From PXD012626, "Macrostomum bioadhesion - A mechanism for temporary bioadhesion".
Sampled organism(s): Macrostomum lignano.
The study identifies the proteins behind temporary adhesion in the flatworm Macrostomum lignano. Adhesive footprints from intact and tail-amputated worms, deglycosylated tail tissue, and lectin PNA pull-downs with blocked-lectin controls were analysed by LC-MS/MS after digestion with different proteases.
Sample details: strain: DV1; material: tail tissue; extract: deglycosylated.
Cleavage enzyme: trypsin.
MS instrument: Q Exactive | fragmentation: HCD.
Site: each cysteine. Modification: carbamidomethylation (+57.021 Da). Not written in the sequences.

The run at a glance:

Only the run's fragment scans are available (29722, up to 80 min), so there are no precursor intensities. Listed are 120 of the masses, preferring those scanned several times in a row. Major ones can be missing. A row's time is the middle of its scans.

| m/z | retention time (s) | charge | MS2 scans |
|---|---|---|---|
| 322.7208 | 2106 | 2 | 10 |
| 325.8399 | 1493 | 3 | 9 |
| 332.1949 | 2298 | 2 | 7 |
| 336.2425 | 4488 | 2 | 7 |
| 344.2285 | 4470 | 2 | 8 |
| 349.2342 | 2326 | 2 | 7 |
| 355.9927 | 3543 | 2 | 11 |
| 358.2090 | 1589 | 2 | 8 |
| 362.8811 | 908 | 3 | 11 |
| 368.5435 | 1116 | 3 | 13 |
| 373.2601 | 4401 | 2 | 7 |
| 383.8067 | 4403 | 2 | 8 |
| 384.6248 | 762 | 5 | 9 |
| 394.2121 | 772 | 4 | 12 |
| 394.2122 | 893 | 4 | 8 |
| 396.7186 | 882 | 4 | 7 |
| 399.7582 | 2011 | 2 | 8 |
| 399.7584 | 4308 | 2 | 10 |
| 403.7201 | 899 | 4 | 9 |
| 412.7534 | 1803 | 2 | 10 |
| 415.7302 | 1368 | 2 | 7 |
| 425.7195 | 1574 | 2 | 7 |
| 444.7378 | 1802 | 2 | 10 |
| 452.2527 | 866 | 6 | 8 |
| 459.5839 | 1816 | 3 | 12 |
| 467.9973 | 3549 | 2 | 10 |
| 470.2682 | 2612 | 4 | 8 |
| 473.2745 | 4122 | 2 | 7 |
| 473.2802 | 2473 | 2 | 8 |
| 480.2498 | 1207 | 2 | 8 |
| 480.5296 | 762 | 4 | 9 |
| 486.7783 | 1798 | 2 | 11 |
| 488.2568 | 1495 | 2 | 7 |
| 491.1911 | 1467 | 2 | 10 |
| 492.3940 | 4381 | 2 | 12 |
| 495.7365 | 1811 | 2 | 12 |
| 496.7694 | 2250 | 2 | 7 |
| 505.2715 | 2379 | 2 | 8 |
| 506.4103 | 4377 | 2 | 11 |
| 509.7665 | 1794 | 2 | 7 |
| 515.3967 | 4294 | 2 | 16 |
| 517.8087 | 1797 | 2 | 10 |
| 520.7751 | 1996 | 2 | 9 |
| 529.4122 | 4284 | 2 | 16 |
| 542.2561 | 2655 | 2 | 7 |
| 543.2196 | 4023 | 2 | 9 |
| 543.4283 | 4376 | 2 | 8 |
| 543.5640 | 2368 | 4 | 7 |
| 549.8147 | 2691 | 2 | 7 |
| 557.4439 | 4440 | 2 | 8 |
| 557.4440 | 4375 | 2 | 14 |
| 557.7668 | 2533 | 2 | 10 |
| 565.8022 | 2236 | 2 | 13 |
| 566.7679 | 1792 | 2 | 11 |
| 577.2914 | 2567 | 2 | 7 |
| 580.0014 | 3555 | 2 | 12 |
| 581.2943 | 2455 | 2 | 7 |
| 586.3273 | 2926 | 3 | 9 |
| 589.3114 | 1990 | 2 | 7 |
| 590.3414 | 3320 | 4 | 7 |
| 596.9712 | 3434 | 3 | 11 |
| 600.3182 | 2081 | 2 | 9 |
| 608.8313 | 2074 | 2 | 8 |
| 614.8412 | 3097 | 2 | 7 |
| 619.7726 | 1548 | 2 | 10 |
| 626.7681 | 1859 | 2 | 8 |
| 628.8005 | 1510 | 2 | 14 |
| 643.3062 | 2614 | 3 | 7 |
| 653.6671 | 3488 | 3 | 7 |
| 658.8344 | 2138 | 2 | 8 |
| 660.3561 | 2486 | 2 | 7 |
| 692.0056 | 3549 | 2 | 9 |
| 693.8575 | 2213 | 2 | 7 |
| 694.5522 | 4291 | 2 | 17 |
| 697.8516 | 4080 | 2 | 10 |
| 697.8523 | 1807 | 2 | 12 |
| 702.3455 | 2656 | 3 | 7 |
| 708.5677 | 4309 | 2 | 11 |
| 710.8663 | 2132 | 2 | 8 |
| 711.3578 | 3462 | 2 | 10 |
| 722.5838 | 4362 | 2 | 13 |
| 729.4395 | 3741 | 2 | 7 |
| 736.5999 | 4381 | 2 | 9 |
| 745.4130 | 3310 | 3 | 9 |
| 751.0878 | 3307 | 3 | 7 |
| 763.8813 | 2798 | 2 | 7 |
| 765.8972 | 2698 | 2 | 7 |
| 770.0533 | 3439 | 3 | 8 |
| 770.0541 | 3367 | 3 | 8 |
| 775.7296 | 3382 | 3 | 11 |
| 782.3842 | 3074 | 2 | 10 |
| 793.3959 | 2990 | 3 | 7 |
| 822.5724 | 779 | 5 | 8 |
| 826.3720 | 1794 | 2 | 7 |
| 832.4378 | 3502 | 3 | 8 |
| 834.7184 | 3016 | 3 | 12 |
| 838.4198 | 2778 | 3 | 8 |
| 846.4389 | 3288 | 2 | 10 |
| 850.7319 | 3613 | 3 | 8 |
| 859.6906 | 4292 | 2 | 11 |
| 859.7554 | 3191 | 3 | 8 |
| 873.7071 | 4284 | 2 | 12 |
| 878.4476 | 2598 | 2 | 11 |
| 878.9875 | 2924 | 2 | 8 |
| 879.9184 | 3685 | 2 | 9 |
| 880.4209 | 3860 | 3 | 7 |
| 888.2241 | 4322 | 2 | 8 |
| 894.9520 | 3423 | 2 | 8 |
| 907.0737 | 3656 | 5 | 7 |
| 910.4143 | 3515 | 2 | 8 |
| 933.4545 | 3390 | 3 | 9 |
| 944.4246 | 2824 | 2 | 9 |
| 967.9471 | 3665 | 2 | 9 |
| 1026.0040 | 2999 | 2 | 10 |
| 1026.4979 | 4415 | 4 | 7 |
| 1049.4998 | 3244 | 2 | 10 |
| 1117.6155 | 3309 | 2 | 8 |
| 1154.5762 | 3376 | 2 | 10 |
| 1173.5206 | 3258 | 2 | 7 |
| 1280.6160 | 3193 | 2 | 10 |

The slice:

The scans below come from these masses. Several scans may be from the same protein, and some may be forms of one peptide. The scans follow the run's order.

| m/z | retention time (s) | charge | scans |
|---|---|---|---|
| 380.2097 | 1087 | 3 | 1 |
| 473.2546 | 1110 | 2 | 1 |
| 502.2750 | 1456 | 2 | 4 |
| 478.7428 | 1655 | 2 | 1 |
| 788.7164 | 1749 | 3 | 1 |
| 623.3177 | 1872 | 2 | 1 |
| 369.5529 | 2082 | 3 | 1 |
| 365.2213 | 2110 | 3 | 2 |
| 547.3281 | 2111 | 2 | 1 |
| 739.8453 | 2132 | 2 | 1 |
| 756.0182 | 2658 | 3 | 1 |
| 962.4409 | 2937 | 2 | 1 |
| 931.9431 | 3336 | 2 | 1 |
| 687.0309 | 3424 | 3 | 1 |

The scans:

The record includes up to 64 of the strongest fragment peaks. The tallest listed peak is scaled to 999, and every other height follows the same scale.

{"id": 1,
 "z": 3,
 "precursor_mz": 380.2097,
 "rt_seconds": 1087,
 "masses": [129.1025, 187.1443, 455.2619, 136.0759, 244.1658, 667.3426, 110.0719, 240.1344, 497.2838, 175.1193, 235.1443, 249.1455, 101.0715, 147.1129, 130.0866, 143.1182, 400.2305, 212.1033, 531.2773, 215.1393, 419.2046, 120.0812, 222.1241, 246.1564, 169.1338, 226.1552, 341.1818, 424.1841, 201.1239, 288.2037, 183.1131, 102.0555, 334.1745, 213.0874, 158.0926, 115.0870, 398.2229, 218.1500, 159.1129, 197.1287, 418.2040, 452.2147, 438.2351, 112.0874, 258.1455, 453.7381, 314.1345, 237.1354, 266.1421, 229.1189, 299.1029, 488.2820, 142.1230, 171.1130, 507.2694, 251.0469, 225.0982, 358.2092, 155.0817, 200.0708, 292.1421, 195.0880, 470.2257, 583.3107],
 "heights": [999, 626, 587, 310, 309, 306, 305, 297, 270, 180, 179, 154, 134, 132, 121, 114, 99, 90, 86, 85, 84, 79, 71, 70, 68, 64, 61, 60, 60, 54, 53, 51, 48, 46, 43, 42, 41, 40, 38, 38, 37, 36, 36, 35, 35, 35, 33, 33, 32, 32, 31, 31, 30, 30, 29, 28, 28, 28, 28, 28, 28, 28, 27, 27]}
Sequence: TLEKPDPNPK (high, 99%)
Protein: K Homology domain-containing protein (BOX15_Mlig000459g1, A0A267FF01)
Matched peaks: y1 = 147.1129, y2 = 244.1658, y3 = 358.2092, y4 = 455.2619, y6 = 667.3426, y6++ = 334.1745, y7++ = 398.2229, b2 = 215.1393, y1-H2O = 129.1025, y1-NH3 = 130.0866, y2-H2O = 226.1552, y3-NH3 = 341.1818, y4-NH3 = 438.2351, y8-H2O++ = 453.7381, b2-H2O = 197.1287, a2 = 187.1443, internal-PDPN = 424.1841, internal-EKPD = 470.2257, imm(E) = 102.0555

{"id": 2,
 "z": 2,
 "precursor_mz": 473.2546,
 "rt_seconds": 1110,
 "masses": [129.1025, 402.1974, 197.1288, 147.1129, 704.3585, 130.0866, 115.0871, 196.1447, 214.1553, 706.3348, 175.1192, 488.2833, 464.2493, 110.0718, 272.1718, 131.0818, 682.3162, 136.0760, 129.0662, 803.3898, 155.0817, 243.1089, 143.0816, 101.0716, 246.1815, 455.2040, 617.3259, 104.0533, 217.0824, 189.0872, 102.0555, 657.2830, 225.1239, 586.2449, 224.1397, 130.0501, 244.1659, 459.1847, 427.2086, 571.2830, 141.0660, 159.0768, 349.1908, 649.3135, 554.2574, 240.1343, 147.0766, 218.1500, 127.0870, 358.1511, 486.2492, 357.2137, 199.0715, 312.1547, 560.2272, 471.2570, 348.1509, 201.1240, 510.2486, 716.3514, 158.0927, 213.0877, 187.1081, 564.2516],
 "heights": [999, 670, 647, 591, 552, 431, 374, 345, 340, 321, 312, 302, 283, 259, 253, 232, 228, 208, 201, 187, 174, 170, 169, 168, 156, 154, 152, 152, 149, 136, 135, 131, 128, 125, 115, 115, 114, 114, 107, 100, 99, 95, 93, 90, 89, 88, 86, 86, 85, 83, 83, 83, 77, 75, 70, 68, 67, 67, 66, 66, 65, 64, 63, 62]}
Sequence: QLSENQVK (high, 99%)
Protein: Serine/threonine-protein phosphatase (A0A1I8G4L1)
Matched peaks: y1 = 147.1129, y2 = 246.1815, y4 = 488.2833, y5 = 617.3259, y6 = 704.3585, y1-H2O = 129.1025, y1-NH3 = 130.0866, y3-NH3 = 357.2137, y4-NH3 = 471.2570, b2-H2O = 224.1397, b2-NH3 = 225.1239, b3-NH3 = 312.1547, b5-H2O = 554.2574, b6-H2O = 682.3162, a1 = 101.0716, a2 = 214.1553, precursor-H2O++ = 464.2493, internal-SENQ = 459.1847, imm(E) = 102.0555

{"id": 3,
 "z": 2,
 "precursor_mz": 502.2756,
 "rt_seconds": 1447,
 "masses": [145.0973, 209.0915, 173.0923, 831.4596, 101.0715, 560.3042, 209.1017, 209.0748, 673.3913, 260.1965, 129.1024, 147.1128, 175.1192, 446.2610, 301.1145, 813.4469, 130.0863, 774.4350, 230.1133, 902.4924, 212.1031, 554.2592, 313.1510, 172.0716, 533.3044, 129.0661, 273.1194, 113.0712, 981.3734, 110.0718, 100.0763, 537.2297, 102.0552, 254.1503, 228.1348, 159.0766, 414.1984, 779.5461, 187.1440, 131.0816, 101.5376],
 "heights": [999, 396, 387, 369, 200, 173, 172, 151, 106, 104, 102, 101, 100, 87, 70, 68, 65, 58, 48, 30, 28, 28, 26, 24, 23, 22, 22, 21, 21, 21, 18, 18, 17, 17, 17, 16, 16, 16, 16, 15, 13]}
Sequence: TQEKEQIK (low, 60%); alternatively something unlisted (low, 40%)
Matched peaks: y1 = 147.1128, y2 = 260.1965, y6 = 774.4350, y7 = 902.4924, b2 = 230.1133, y1-H2O = 129.1024, y1-NH3 = 130.0863, b2-H2O = 212.1031, imm(Q) = 101.0715, imm(E) = 102.0552

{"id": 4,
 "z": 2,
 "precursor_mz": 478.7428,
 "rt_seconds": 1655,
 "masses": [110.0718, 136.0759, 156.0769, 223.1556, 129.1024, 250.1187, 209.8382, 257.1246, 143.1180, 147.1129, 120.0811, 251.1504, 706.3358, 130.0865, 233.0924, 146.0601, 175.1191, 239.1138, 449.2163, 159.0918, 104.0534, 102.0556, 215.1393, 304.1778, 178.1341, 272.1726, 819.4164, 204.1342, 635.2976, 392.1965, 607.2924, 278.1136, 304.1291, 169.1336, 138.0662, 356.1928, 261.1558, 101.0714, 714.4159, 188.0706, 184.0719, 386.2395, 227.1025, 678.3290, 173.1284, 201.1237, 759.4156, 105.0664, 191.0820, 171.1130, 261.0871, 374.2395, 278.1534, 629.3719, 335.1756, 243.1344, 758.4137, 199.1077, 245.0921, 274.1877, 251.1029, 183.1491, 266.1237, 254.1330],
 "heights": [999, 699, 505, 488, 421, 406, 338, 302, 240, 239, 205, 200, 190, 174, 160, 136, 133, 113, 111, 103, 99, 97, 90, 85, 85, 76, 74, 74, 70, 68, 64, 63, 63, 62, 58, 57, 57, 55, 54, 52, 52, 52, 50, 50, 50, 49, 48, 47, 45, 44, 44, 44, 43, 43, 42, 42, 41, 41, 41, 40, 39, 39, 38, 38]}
Sequence: HIAWGGGMK (high, 99%)
Protein: Hcy-binding domain-containing protein (A0A1I8G173)
Matched peaks: y1 = 147.1129, y2 = 278.1534, y3 = 335.1756, y4 = 392.1965, y5 = 449.2163, y6 = 635.2976, y7 = 706.3358, y8 = 819.4164, b2 = 251.1504, y1-H2O = 129.1024, y1-NH3 = 130.0865, b3-H2O = 304.1778, a2 = 223.1556, imm(M) = 104.0534, imm(H) = 110.0718, imm(W) = 159.0918

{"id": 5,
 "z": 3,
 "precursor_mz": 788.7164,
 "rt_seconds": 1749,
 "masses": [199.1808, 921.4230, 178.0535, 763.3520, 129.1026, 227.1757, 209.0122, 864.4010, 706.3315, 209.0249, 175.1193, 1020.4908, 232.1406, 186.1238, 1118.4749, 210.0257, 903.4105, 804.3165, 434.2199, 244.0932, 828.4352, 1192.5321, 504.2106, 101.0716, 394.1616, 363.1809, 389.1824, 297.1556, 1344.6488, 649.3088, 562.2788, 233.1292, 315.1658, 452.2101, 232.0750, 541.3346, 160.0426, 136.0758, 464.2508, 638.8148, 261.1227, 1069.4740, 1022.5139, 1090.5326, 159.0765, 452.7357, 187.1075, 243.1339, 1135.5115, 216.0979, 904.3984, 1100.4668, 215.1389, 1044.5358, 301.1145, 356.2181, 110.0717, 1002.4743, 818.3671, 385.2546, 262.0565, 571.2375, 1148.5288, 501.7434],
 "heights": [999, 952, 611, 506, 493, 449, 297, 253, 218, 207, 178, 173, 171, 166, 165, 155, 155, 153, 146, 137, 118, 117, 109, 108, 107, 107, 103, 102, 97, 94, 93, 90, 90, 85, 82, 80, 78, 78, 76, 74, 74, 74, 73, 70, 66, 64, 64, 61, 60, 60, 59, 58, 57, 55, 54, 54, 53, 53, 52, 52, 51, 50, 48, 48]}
Sequence: LLEGKPYQDQGDVGTGGSQAMGR (high, 99%)
Protein: Uncharacterized protein (BOX15_Mlig031473g1, A0A267GAD4)
Matched peaks: y1 = 175.1193, y2 = 232.1406, y3 = 363.1809, y4 = 434.2199, y5 = 562.2788, y6 = 649.3088, y7 = 706.3315, y8 = 763.3520, y9 = 864.4010, y10 = 921.4230, y11 = 1020.4908, y12 = 1135.5115, y13 = 1192.5321, y21++ = 1069.4740, b2 = 227.1757, b3 = 356.2181, b5 = 541.3346, b9 = 1044.5358, b12 = 1344.6488, y10-H2O = 903.4105, y10-NH3 = 904.3984, y10-H2O++ = 452.2101, y11-H2O = 1002.4743, y11-H2O++ = 501.7434, a2 = 199.1808, internal-GT = 159.0765, internal-GK = 186.1238, internal-LE-CO = 215.1389, internal-SQ = 216.0979, internal-PY-CO = 233.1292, internal-LE = 243.1339, internal-QD = 244.0932, internal-PY = 261.1227, internal-EGK-H2O = 297.1556, internal-DQG = 301.1145, internal-EGK = 315.1658, internal-PYQ = 389.1824, internal-PYQD = 504.2106, imm(Q) = 101.0716, imm(Y) = 136.0758

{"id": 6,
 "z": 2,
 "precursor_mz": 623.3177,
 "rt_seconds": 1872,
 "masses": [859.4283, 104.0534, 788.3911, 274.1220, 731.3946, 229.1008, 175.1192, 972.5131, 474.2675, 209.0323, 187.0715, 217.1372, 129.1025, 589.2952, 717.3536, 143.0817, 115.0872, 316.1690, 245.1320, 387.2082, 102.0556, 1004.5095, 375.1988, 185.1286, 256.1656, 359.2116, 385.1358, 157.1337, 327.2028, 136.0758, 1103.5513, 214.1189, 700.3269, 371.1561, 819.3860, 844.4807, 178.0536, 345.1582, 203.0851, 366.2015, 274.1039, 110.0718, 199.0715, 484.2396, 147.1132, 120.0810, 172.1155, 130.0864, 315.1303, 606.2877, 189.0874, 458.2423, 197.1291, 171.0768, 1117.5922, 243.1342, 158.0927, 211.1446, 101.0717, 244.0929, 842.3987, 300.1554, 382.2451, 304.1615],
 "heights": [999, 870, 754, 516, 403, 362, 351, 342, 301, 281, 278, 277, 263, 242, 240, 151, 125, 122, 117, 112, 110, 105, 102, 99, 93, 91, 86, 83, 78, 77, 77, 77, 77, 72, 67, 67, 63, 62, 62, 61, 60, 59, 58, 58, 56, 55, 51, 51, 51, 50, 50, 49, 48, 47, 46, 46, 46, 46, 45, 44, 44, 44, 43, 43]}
Sequence: AAMLAAQDVAER (high, 99%)
Protein: 40S ribosomal protein S14 (BOX15_Mlig021400g1, A0A267F6I6)
Matched peaks: y1 = 175.1192, y2 = 304.1615, y3 = 375.1988, y4 = 474.2675, y5 = 589.2952, y6 = 717.3536, y7 = 788.3911, y8 = 859.4283, y9 = 972.5131, y10 = 1103.5513, b2 = 143.0817, b3 = 274.1220, b4 = 387.2082, b5 = 458.2423, y1-NH3 = 158.0927, y6-NH3 = 700.3269, y8-NH3 = 842.3987, a2 = 115.0872, a4 = 359.2116, internal-LA-CO = 157.1337, internal-LA = 185.1286, internal-AM = 203.0851, internal-ML-CO = 217.1372, internal-QD = 244.0929, internal-ML = 245.1320, internal-LAA = 256.1656, internal-VAE = 300.1554, internal-AQD = 315.1303, internal-AML = 316.1690, imm(Q) = 101.0717, imm(E) = 102.0556, imm(M) = 104.0534

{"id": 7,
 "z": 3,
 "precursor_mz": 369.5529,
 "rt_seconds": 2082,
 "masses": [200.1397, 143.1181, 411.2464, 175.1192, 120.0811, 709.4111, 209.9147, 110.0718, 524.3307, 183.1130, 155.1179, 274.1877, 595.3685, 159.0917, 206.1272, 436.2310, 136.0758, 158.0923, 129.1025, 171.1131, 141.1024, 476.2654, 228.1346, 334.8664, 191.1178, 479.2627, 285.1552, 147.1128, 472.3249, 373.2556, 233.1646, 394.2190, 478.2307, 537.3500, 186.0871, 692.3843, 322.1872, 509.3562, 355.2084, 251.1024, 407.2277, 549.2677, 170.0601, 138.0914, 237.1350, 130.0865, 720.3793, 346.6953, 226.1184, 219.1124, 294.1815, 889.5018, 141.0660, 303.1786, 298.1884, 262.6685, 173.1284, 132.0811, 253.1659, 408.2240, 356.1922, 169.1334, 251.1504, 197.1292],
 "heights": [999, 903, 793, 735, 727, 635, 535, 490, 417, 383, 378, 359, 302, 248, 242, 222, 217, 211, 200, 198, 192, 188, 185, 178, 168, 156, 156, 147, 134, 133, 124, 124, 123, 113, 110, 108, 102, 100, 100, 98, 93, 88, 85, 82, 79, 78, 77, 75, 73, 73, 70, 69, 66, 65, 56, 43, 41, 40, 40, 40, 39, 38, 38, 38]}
Sequence: NLGINALHVR (high, 99%)
Protein: a variant or close relative of 40S ribosomal protein S14 (BOX15_Mlig021400g1, A0A267F6I6)
Matched peaks: y1 = 175.1192, y2 = 274.1877, y3 = 411.2464, y3++ = 206.1272, y4 = 524.3307, y4++ = 262.6685, y5 = 595.3685, y5++ = 298.1884, y6 = 709.4111, y6++ = 355.2084, b2 = 228.1346, b3 = 285.1552, y1-NH3 = 158.0923, y3-NH3 = 394.2190, y6-NH3 = 692.3843, y6-NH3++ = 346.6953, a2 = 200.1397, internal-LG-CO = 143.1181, internal-LG = 171.1131, internal-NA = 186.0871, internal-HV = 237.1350, internal-LH = 251.1504, internal-ALH = 322.1872, internal-GINA = 356.1922, internal-NALH = 436.2310, imm(H) = 110.0718

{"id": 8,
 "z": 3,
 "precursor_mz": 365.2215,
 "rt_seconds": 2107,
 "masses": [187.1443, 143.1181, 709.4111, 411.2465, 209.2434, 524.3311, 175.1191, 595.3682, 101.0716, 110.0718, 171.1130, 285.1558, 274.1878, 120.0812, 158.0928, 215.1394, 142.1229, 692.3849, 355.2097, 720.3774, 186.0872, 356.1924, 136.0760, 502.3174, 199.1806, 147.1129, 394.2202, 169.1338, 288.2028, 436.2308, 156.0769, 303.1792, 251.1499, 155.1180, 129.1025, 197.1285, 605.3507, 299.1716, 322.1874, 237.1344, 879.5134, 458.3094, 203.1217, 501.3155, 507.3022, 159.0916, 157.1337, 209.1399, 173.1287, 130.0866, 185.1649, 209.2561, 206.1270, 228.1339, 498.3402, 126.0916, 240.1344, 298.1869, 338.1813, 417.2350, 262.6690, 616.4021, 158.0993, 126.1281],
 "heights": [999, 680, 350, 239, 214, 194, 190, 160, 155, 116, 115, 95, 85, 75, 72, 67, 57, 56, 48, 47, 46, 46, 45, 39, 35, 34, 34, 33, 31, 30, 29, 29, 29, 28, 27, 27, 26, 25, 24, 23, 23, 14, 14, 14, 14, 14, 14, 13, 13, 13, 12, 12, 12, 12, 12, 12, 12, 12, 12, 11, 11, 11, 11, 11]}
Sequence: TLGINALHVR (high, 99%)
Protein: 40S ribosomal protein S14 (BOX15_Mlig021400g1, A0A267F6I6)
Matched peaks: y1 = 175.1191, y2 = 274.1878, y3 = 411.2465, y3++ = 206.1270, y4 = 524.3311, y4++ = 262.6690, y5 = 595.3682, y5++ = 298.1869, y6 = 709.4111, y6++ = 355.2097, y8 = 879.5134, b2 = 215.1394, y1-NH3 = 158.0928, y3-NH3 = 394.2202, y4-NH3 = 507.3022, y6-NH3 = 692.3849, b2-H2O = 197.1285, a2 = 187.1443, internal-LG-CO = 143.1181, internal-LG = 171.1130, internal-NA = 186.0872, internal-HV-CO = 209.1399, internal-IN = 228.1339, internal-HV = 237.1344, internal-LH = 251.1499, internal-GIN = 285.1558, internal-INA = 299.1716, internal-ALH = 322.1874, internal-GINA = 356.1924, internal-NALH = 436.2308, imm(H) = 110.0718

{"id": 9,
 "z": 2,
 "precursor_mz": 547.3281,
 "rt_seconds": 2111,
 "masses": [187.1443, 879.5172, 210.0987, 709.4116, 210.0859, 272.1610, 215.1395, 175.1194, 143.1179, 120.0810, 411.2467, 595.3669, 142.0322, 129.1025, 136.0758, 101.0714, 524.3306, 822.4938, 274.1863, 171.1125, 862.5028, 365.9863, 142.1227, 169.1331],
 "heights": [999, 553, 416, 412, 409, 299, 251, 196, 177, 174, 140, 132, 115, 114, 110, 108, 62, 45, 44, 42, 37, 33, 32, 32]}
Same neutral mass as scan 8, in a different charge state and at about the same time. Shared peaks include scan 8's b2, y1, y2, y3, y4, y5, y6 and y8.
Sequence: TLGINALHVR (high, 99%)
Protein: 40S ribosomal protein S14 (BOX15_Mlig021400g1, A0A267F6I6)
Matched peaks: y1 = 175.1194, y2 = 274.1863, y3 = 411.2467, y4 = 524.3306, y5 = 595.3669, y6 = 709.4116, y7 = 822.4938, y8 = 879.5172, b2 = 215.1395, b3 = 272.1610, a2 = 187.1443, internal-LG-CO = 143.1179, internal-LG = 171.1125

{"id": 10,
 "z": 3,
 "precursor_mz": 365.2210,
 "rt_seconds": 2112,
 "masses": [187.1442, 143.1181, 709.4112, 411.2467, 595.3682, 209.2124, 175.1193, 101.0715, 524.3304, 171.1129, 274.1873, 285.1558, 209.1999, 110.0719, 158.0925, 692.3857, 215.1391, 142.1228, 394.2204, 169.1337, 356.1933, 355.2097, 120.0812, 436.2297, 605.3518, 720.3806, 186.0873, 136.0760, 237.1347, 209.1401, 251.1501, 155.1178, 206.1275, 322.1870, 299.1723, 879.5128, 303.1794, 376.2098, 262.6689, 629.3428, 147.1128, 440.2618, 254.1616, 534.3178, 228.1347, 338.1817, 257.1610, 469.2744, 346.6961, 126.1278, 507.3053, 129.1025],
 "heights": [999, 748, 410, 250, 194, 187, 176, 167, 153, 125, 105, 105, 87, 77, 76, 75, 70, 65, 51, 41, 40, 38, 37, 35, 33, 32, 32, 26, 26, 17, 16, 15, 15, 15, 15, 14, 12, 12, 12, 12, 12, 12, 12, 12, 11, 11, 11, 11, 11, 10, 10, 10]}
The same neutral mass as scan 9, at another charge and at about the same time. Shared peaks include scan 9's b2, y1, y2, y3, y4, y5, y6 and y8.
Sequence: TLGINALHVR (high, 99%)
Protein: 40S ribosomal protein S14 (BOX15_Mlig021400g1, A0A267F6I6)
Matched peaks: y1 = 175.1193, y2 = 274.1873, y3 = 411.2467, y3++ = 206.1275, y4 = 524.3304, y4++ = 262.6689, y5 = 595.3682, y6 = 709.4112, y6++ = 355.2097, y8 = 879.5128, y8++ = 440.2618, b2 = 215.1391, y1-NH3 = 158.0925, y2-NH3 = 257.1610, y3-NH3 = 394.2204, y4-NH3 = 507.3053, y6-NH3 = 692.3857, y6-NH3++ = 346.6961, a2 = 187.1442, internal-LG-CO = 143.1181, internal-LG = 171.1129, internal-NA = 186.0873, internal-HV-CO = 209.1401, internal-IN = 228.1347, internal-HV = 237.1347, internal-LH = 251.1501, internal-GIN = 285.1558, internal-INA = 299.1723, internal-ALH = 322.1870, internal-GINA = 356.1933, internal-NALH = 436.2297, imm(H) = 110.0719

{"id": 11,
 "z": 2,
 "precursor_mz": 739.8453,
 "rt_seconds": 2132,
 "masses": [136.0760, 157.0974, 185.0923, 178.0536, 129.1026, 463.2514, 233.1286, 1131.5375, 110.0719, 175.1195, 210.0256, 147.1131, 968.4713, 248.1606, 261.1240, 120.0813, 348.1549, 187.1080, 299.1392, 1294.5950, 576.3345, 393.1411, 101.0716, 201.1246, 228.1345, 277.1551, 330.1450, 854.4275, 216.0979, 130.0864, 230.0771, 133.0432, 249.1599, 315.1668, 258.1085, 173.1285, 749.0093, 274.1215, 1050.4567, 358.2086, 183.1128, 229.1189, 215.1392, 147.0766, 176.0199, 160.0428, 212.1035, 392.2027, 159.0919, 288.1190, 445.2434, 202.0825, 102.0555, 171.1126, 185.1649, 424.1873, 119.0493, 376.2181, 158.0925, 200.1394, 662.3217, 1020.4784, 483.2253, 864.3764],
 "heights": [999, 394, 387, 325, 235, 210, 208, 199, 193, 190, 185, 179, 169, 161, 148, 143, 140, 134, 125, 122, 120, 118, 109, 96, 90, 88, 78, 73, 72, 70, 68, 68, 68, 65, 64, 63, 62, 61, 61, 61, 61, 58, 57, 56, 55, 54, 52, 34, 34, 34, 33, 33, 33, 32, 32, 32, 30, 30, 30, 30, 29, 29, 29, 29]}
Sequence: SPYYNDYLSQTK (high, 99%)
Protein: Uncharacterized protein (BOX15_Mlig031473g1, A0A267GAD4)
Matched peaks: y1 = 147.1131, y2 = 248.1606, y3 = 376.2181, y4 = 463.2514, y5 = 576.3345, y7 = 854.4275, y8 = 968.4713, y9 = 1131.5375, y10 = 1294.5950, b2 = 185.0923, b3 = 348.1549, y1-H2O = 129.1026, y1-NH3 = 130.0864, y3-H2O = 358.2086, y4-H2O = 445.2434, b3-H2O = 330.1450, a2 = 157.0974, internal-LS-CO = 173.1285, internal-LS-H2O = 183.1128, internal-LS = 201.1246, internal-ND-CO = 202.0825, internal-SQ = 216.0979, internal-ND = 230.0771, internal-PY-CO = 233.1286, internal-YL-CO = 249.1599, internal-PY = 261.1240, internal-YL = 277.1551, internal-YND = 393.1411, internal-PYY = 424.1873, imm(Q) = 101.0716, imm(Y) = 136.0760

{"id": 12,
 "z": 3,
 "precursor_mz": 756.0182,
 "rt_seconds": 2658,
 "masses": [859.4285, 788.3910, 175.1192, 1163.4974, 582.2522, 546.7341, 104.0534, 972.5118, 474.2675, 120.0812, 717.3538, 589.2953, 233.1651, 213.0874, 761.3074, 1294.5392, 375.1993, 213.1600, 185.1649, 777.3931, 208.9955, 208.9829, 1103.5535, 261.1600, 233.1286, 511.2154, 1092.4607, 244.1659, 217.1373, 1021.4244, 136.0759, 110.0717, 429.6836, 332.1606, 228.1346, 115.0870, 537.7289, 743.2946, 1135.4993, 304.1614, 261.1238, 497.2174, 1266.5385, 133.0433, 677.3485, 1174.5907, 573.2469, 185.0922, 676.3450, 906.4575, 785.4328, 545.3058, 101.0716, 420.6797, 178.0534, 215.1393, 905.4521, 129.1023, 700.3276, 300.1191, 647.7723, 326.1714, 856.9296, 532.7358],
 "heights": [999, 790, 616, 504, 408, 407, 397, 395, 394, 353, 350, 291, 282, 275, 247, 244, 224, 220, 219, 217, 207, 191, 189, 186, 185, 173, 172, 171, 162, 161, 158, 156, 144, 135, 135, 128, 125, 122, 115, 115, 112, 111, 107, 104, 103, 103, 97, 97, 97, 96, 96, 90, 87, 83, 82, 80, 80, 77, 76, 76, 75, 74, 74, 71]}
Compared with scan 6, this peptide measures about 1020.41 Da heavier. The peaks in common include that scan's y3, y4, y5, y6, y7, y8, y9 and y10. Moved by the same mass: scan 6's b2 to 1163.4974 (b11 here), b3 to 1294.5392 (b12 here).
Sequence: ADRDESSPYAAMLAAQDVAER (high, 99%)
Protein: 40S ribosomal protein S14 (BOX15_Mlig021400g1, A0A267F6I6)
Matched peaks: y1 = 175.1192, y2 = 304.1614, y3 = 375.1993, y4 = 474.2675, y5 = 589.2953, y6 = 717.3538, y7 = 788.3910, y8 = 859.4285, y9 = 972.5118, y10 = 1103.5535, y11 = 1174.5907, b7 = 761.3074, b8++ = 429.6836, b9 = 1021.4244, b9++ = 511.2154, b10 = 1092.4607, b10++ = 546.7341, b11 = 1163.4974, b11++ = 582.2522, b12 = 1294.5392, b12++ = 647.7723, y6-NH3 = 700.3276, b7-H2O = 743.2946, b8-H2O++ = 420.6797, b10-H2O++ = 537.7289, b11-H2O++ = 573.2469, a11 = 1135.4993, a12 = 1266.5385, internal-SP = 185.0922, internal-PY-CO = 233.1286, internal-PY = 261.1238, internal-PYA = 332.1606, imm(Q) = 101.0716, imm(M) = 104.0534, imm(Y) = 136.0759

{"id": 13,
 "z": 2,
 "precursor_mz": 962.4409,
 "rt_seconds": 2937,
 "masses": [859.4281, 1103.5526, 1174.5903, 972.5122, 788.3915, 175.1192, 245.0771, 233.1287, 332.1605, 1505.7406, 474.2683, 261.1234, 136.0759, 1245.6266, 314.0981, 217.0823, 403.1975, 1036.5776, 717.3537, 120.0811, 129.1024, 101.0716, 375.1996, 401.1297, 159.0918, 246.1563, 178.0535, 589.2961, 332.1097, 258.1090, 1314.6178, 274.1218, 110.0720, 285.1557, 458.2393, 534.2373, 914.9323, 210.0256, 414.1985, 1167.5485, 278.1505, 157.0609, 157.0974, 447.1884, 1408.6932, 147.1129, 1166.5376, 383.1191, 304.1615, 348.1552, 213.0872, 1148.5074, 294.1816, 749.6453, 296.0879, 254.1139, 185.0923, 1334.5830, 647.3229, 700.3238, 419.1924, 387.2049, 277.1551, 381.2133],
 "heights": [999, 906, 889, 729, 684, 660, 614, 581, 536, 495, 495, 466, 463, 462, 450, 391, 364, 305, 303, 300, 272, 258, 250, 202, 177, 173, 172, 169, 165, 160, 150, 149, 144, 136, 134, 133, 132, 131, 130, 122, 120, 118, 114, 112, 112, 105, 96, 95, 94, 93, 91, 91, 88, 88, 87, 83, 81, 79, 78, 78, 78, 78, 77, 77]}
Compared with scan 12, this peptide measures about 342.17 Da lighter. Recurring here: scan 12's y4, y5, y6, y7, y8, y9, y10 and y11.
Sequence: DESSPYAAMLAAQDVAER (high, 99%)
Protein: 40S ribosomal protein S14 (BOX15_Mlig021400g1, A0A267F6I6)
Matched peaks: y1 = 175.1192, y2 = 304.1615, y3 = 375.1996, y4 = 474.2683, y5 = 589.2961, y6 = 717.3537, y7 = 788.3915, y8 = 859.4281, y9 = 972.5122, y10 = 1103.5526, y11 = 1174.5903, y12 = 1245.6266, y13 = 1408.6932, y14 = 1505.7406, b2 = 245.0771, b3 = 332.1097, y6-NH3 = 700.3238, b3-H2O = 314.0981, b4-H2O = 401.1297, a2 = 217.0823, internal-SP-CO = 157.0974, internal-SP = 185.0923, internal-PY-CO = 233.1287, internal-PY = 261.1234, internal-AAM = 274.1218, internal-PYA = 332.1605, internal-SPY = 348.1552, internal-AAML = 387.2049, internal-PYAA = 403.1975, internal-AQDV = 414.1985, internal-SPYA = 419.1924, internal-PYAAM = 534.2373, internal-PYAAML = 647.3229, imm(Q) = 101.0716, imm(Y) = 136.0759

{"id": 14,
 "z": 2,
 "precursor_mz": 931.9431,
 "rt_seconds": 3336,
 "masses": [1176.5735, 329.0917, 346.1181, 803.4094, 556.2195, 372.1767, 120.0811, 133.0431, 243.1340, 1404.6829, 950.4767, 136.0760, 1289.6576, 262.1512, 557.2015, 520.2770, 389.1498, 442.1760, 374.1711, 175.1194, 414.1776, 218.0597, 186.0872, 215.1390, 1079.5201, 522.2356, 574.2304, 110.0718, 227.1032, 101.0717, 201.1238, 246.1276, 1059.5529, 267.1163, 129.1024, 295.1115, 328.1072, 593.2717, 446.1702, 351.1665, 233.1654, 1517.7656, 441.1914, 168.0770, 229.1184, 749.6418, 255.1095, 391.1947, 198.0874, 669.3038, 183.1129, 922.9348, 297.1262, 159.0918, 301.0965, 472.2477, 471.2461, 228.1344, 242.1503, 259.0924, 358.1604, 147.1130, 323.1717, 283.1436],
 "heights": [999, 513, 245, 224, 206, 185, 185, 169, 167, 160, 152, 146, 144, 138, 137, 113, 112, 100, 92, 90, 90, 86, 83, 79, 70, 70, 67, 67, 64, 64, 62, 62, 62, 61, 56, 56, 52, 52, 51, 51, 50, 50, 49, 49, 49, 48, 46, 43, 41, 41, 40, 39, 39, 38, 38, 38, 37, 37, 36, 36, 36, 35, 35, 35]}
Sequence: QGCIDLPEFPLAMESR (high, 99%)
Protein: Hcy-binding domain-containing protein (A0A1I8G173)
Matched peaks: y1 = 175.1194, y2 = 262.1512, y3 = 391.1947, y4 = 522.2356, y5 = 593.2717, y7 = 803.4094, y8 = 950.4767, y9 = 1079.5201, y10 = 1176.5735, y11 = 1289.6576, y12 = 1404.6829, y13 = 1517.7656, b2 = 186.0872, b3 = 346.1181, b5 = 574.2304, y3-NH3 = 374.1711, b2-H2O = 168.0770, b3-H2O = 328.1072, b3-NH3 = 329.0917, b4-H2O = 441.1914, b4-NH3 = 442.1760, b5-H2O = 556.2195, b5-NH3 = 557.2015, b6-H2O = 669.3038, a1 = 101.0717, precursor-H2O++ = 922.9348, internal-ID-CO = 201.1238, internal-GC = 218.0597, internal-PE = 227.1032, internal-ID = 229.1184, internal-CID = 389.1498, internal-GCID = 446.1702, imm(F) = 120.0811, imm(C(cam)) = 133.0431

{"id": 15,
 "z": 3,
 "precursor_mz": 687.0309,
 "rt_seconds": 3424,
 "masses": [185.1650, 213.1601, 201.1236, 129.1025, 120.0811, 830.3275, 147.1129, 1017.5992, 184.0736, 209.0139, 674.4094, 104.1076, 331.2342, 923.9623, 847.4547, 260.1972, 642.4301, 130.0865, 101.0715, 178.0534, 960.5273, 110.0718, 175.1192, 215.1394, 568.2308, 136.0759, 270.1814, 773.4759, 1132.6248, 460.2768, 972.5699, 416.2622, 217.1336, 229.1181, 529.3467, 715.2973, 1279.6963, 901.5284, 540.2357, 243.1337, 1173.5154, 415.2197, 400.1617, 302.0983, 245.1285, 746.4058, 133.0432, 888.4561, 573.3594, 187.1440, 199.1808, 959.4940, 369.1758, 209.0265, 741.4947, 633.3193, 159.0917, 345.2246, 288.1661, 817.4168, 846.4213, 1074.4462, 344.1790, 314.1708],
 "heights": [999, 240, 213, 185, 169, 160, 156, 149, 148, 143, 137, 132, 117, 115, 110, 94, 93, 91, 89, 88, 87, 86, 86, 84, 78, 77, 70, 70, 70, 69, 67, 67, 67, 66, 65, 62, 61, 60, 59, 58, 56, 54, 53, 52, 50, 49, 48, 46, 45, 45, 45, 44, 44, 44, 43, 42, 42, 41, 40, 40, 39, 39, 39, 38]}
Sequence: LVGVNCHFDPFVTLEAIK (high, 99%)
Protein: Hcy-binding domain-containing protein (A0A1I8G173)
Matched peaks: y1 = 147.1129, y2 = 260.1972, y3 = 331.2342, y4 = 460.2768, y5 = 573.3594, y6 = 674.4094, y7 = 773.4759, y9 = 1017.5992, y10 = 1132.6248, y11 = 1279.6963, y16++ = 923.9623, b2 = 213.1601, b3 = 270.1814, y1-H2O = 129.1025, y1-NH3 = 130.0865, a2 = 185.1650, internal-TL-CO = 187.1440, internal-VT = 201.1236, internal-TL = 215.1394, internal-PF-CO = 217.1336, internal-LE = 243.1337, internal-PF = 245.1285, internal-LEA = 314.1708, internal-TLE = 344.1790, internal-HFD = 400.1617, internal-TLEA = 415.2197, imm(H) = 110.0718, imm(F) = 120.0811, imm(C(cam)) = 133.0432
Likely interfering peptide: EGDILTLLESER (2+), giving y1 = 175.1192, b3 = 302.0983, y5 = 633.3193, y6 = 746.4058, y7 = 847.4547

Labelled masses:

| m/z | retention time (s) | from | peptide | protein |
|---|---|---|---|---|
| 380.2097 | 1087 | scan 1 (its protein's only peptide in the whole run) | TLEKPDPNPK | K Homology domain-containing protein (A0A267FF01) (rests on one peptide) |
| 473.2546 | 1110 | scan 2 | QLSENQVK | Serine/threonine-protein phosphatase (A0A1I8G4L1) |
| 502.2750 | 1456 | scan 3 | TQEKEQIK (uncertain) | - |
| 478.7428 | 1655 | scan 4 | HIAWGGGMK | Hcy-binding domain-containing protein (A0A1I8G173) |
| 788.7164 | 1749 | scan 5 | LLEGKPYQDQGDVGTGGSQAMGR | Uncharacterized protein (A0A267GAD4) |
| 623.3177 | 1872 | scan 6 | AAMLAAQDVAER | 40S ribosomal protein S14 (A0A267F6I6) |
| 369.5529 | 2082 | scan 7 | NLGINALHVR | a variant or close relative of 40S ribosomal protein S14 (A0A267F6I6) |
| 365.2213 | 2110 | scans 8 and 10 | TLGINALHVR | 40S ribosomal protein S14 (A0A267F6I6) |
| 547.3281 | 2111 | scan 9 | TLGINALHVR | 40S ribosomal protein S14 (A0A267F6I6) |
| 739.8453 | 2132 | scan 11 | SPYYNDYLSQTK | Uncharacterized protein (A0A267GAD4) |
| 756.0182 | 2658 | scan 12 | ADRDESSPYAAMLAAQDVAER | 40S ribosomal protein S14 (A0A267F6I6) |
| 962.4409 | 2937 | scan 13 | DESSPYAAMLAAQDVAER | 40S ribosomal protein S14 (A0A267F6I6) |
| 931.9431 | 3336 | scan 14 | QGCIDLPEFPLAMESR | Hcy-binding domain-containing protein (A0A1I8G173) |
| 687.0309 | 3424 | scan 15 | LVGVNCHFDPFVTLEAIK | Hcy-binding domain-containing protein (A0A1I8G173) |

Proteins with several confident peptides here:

- Scans 4, 14 and 15: 3 peptides of Hcy-binding domain-containing protein (A0A1I8G173). These scans cover residues 207-224, 254-269 and 323-331 of its 402 residues.
- Scans 5 and 11: 2 peptides of Uncharacterized protein (BOX15_Mlig031473g1, A0A267GAD4). These scans cover residues 126-160 of its 161 residues.
- Scans 6, 7, 8, 9, 10, 12 and 13: 5 peptides of 40S ribosomal protein S14 (BOX15_Mlig021400g1, A0A267F6I6) or of its close relatives.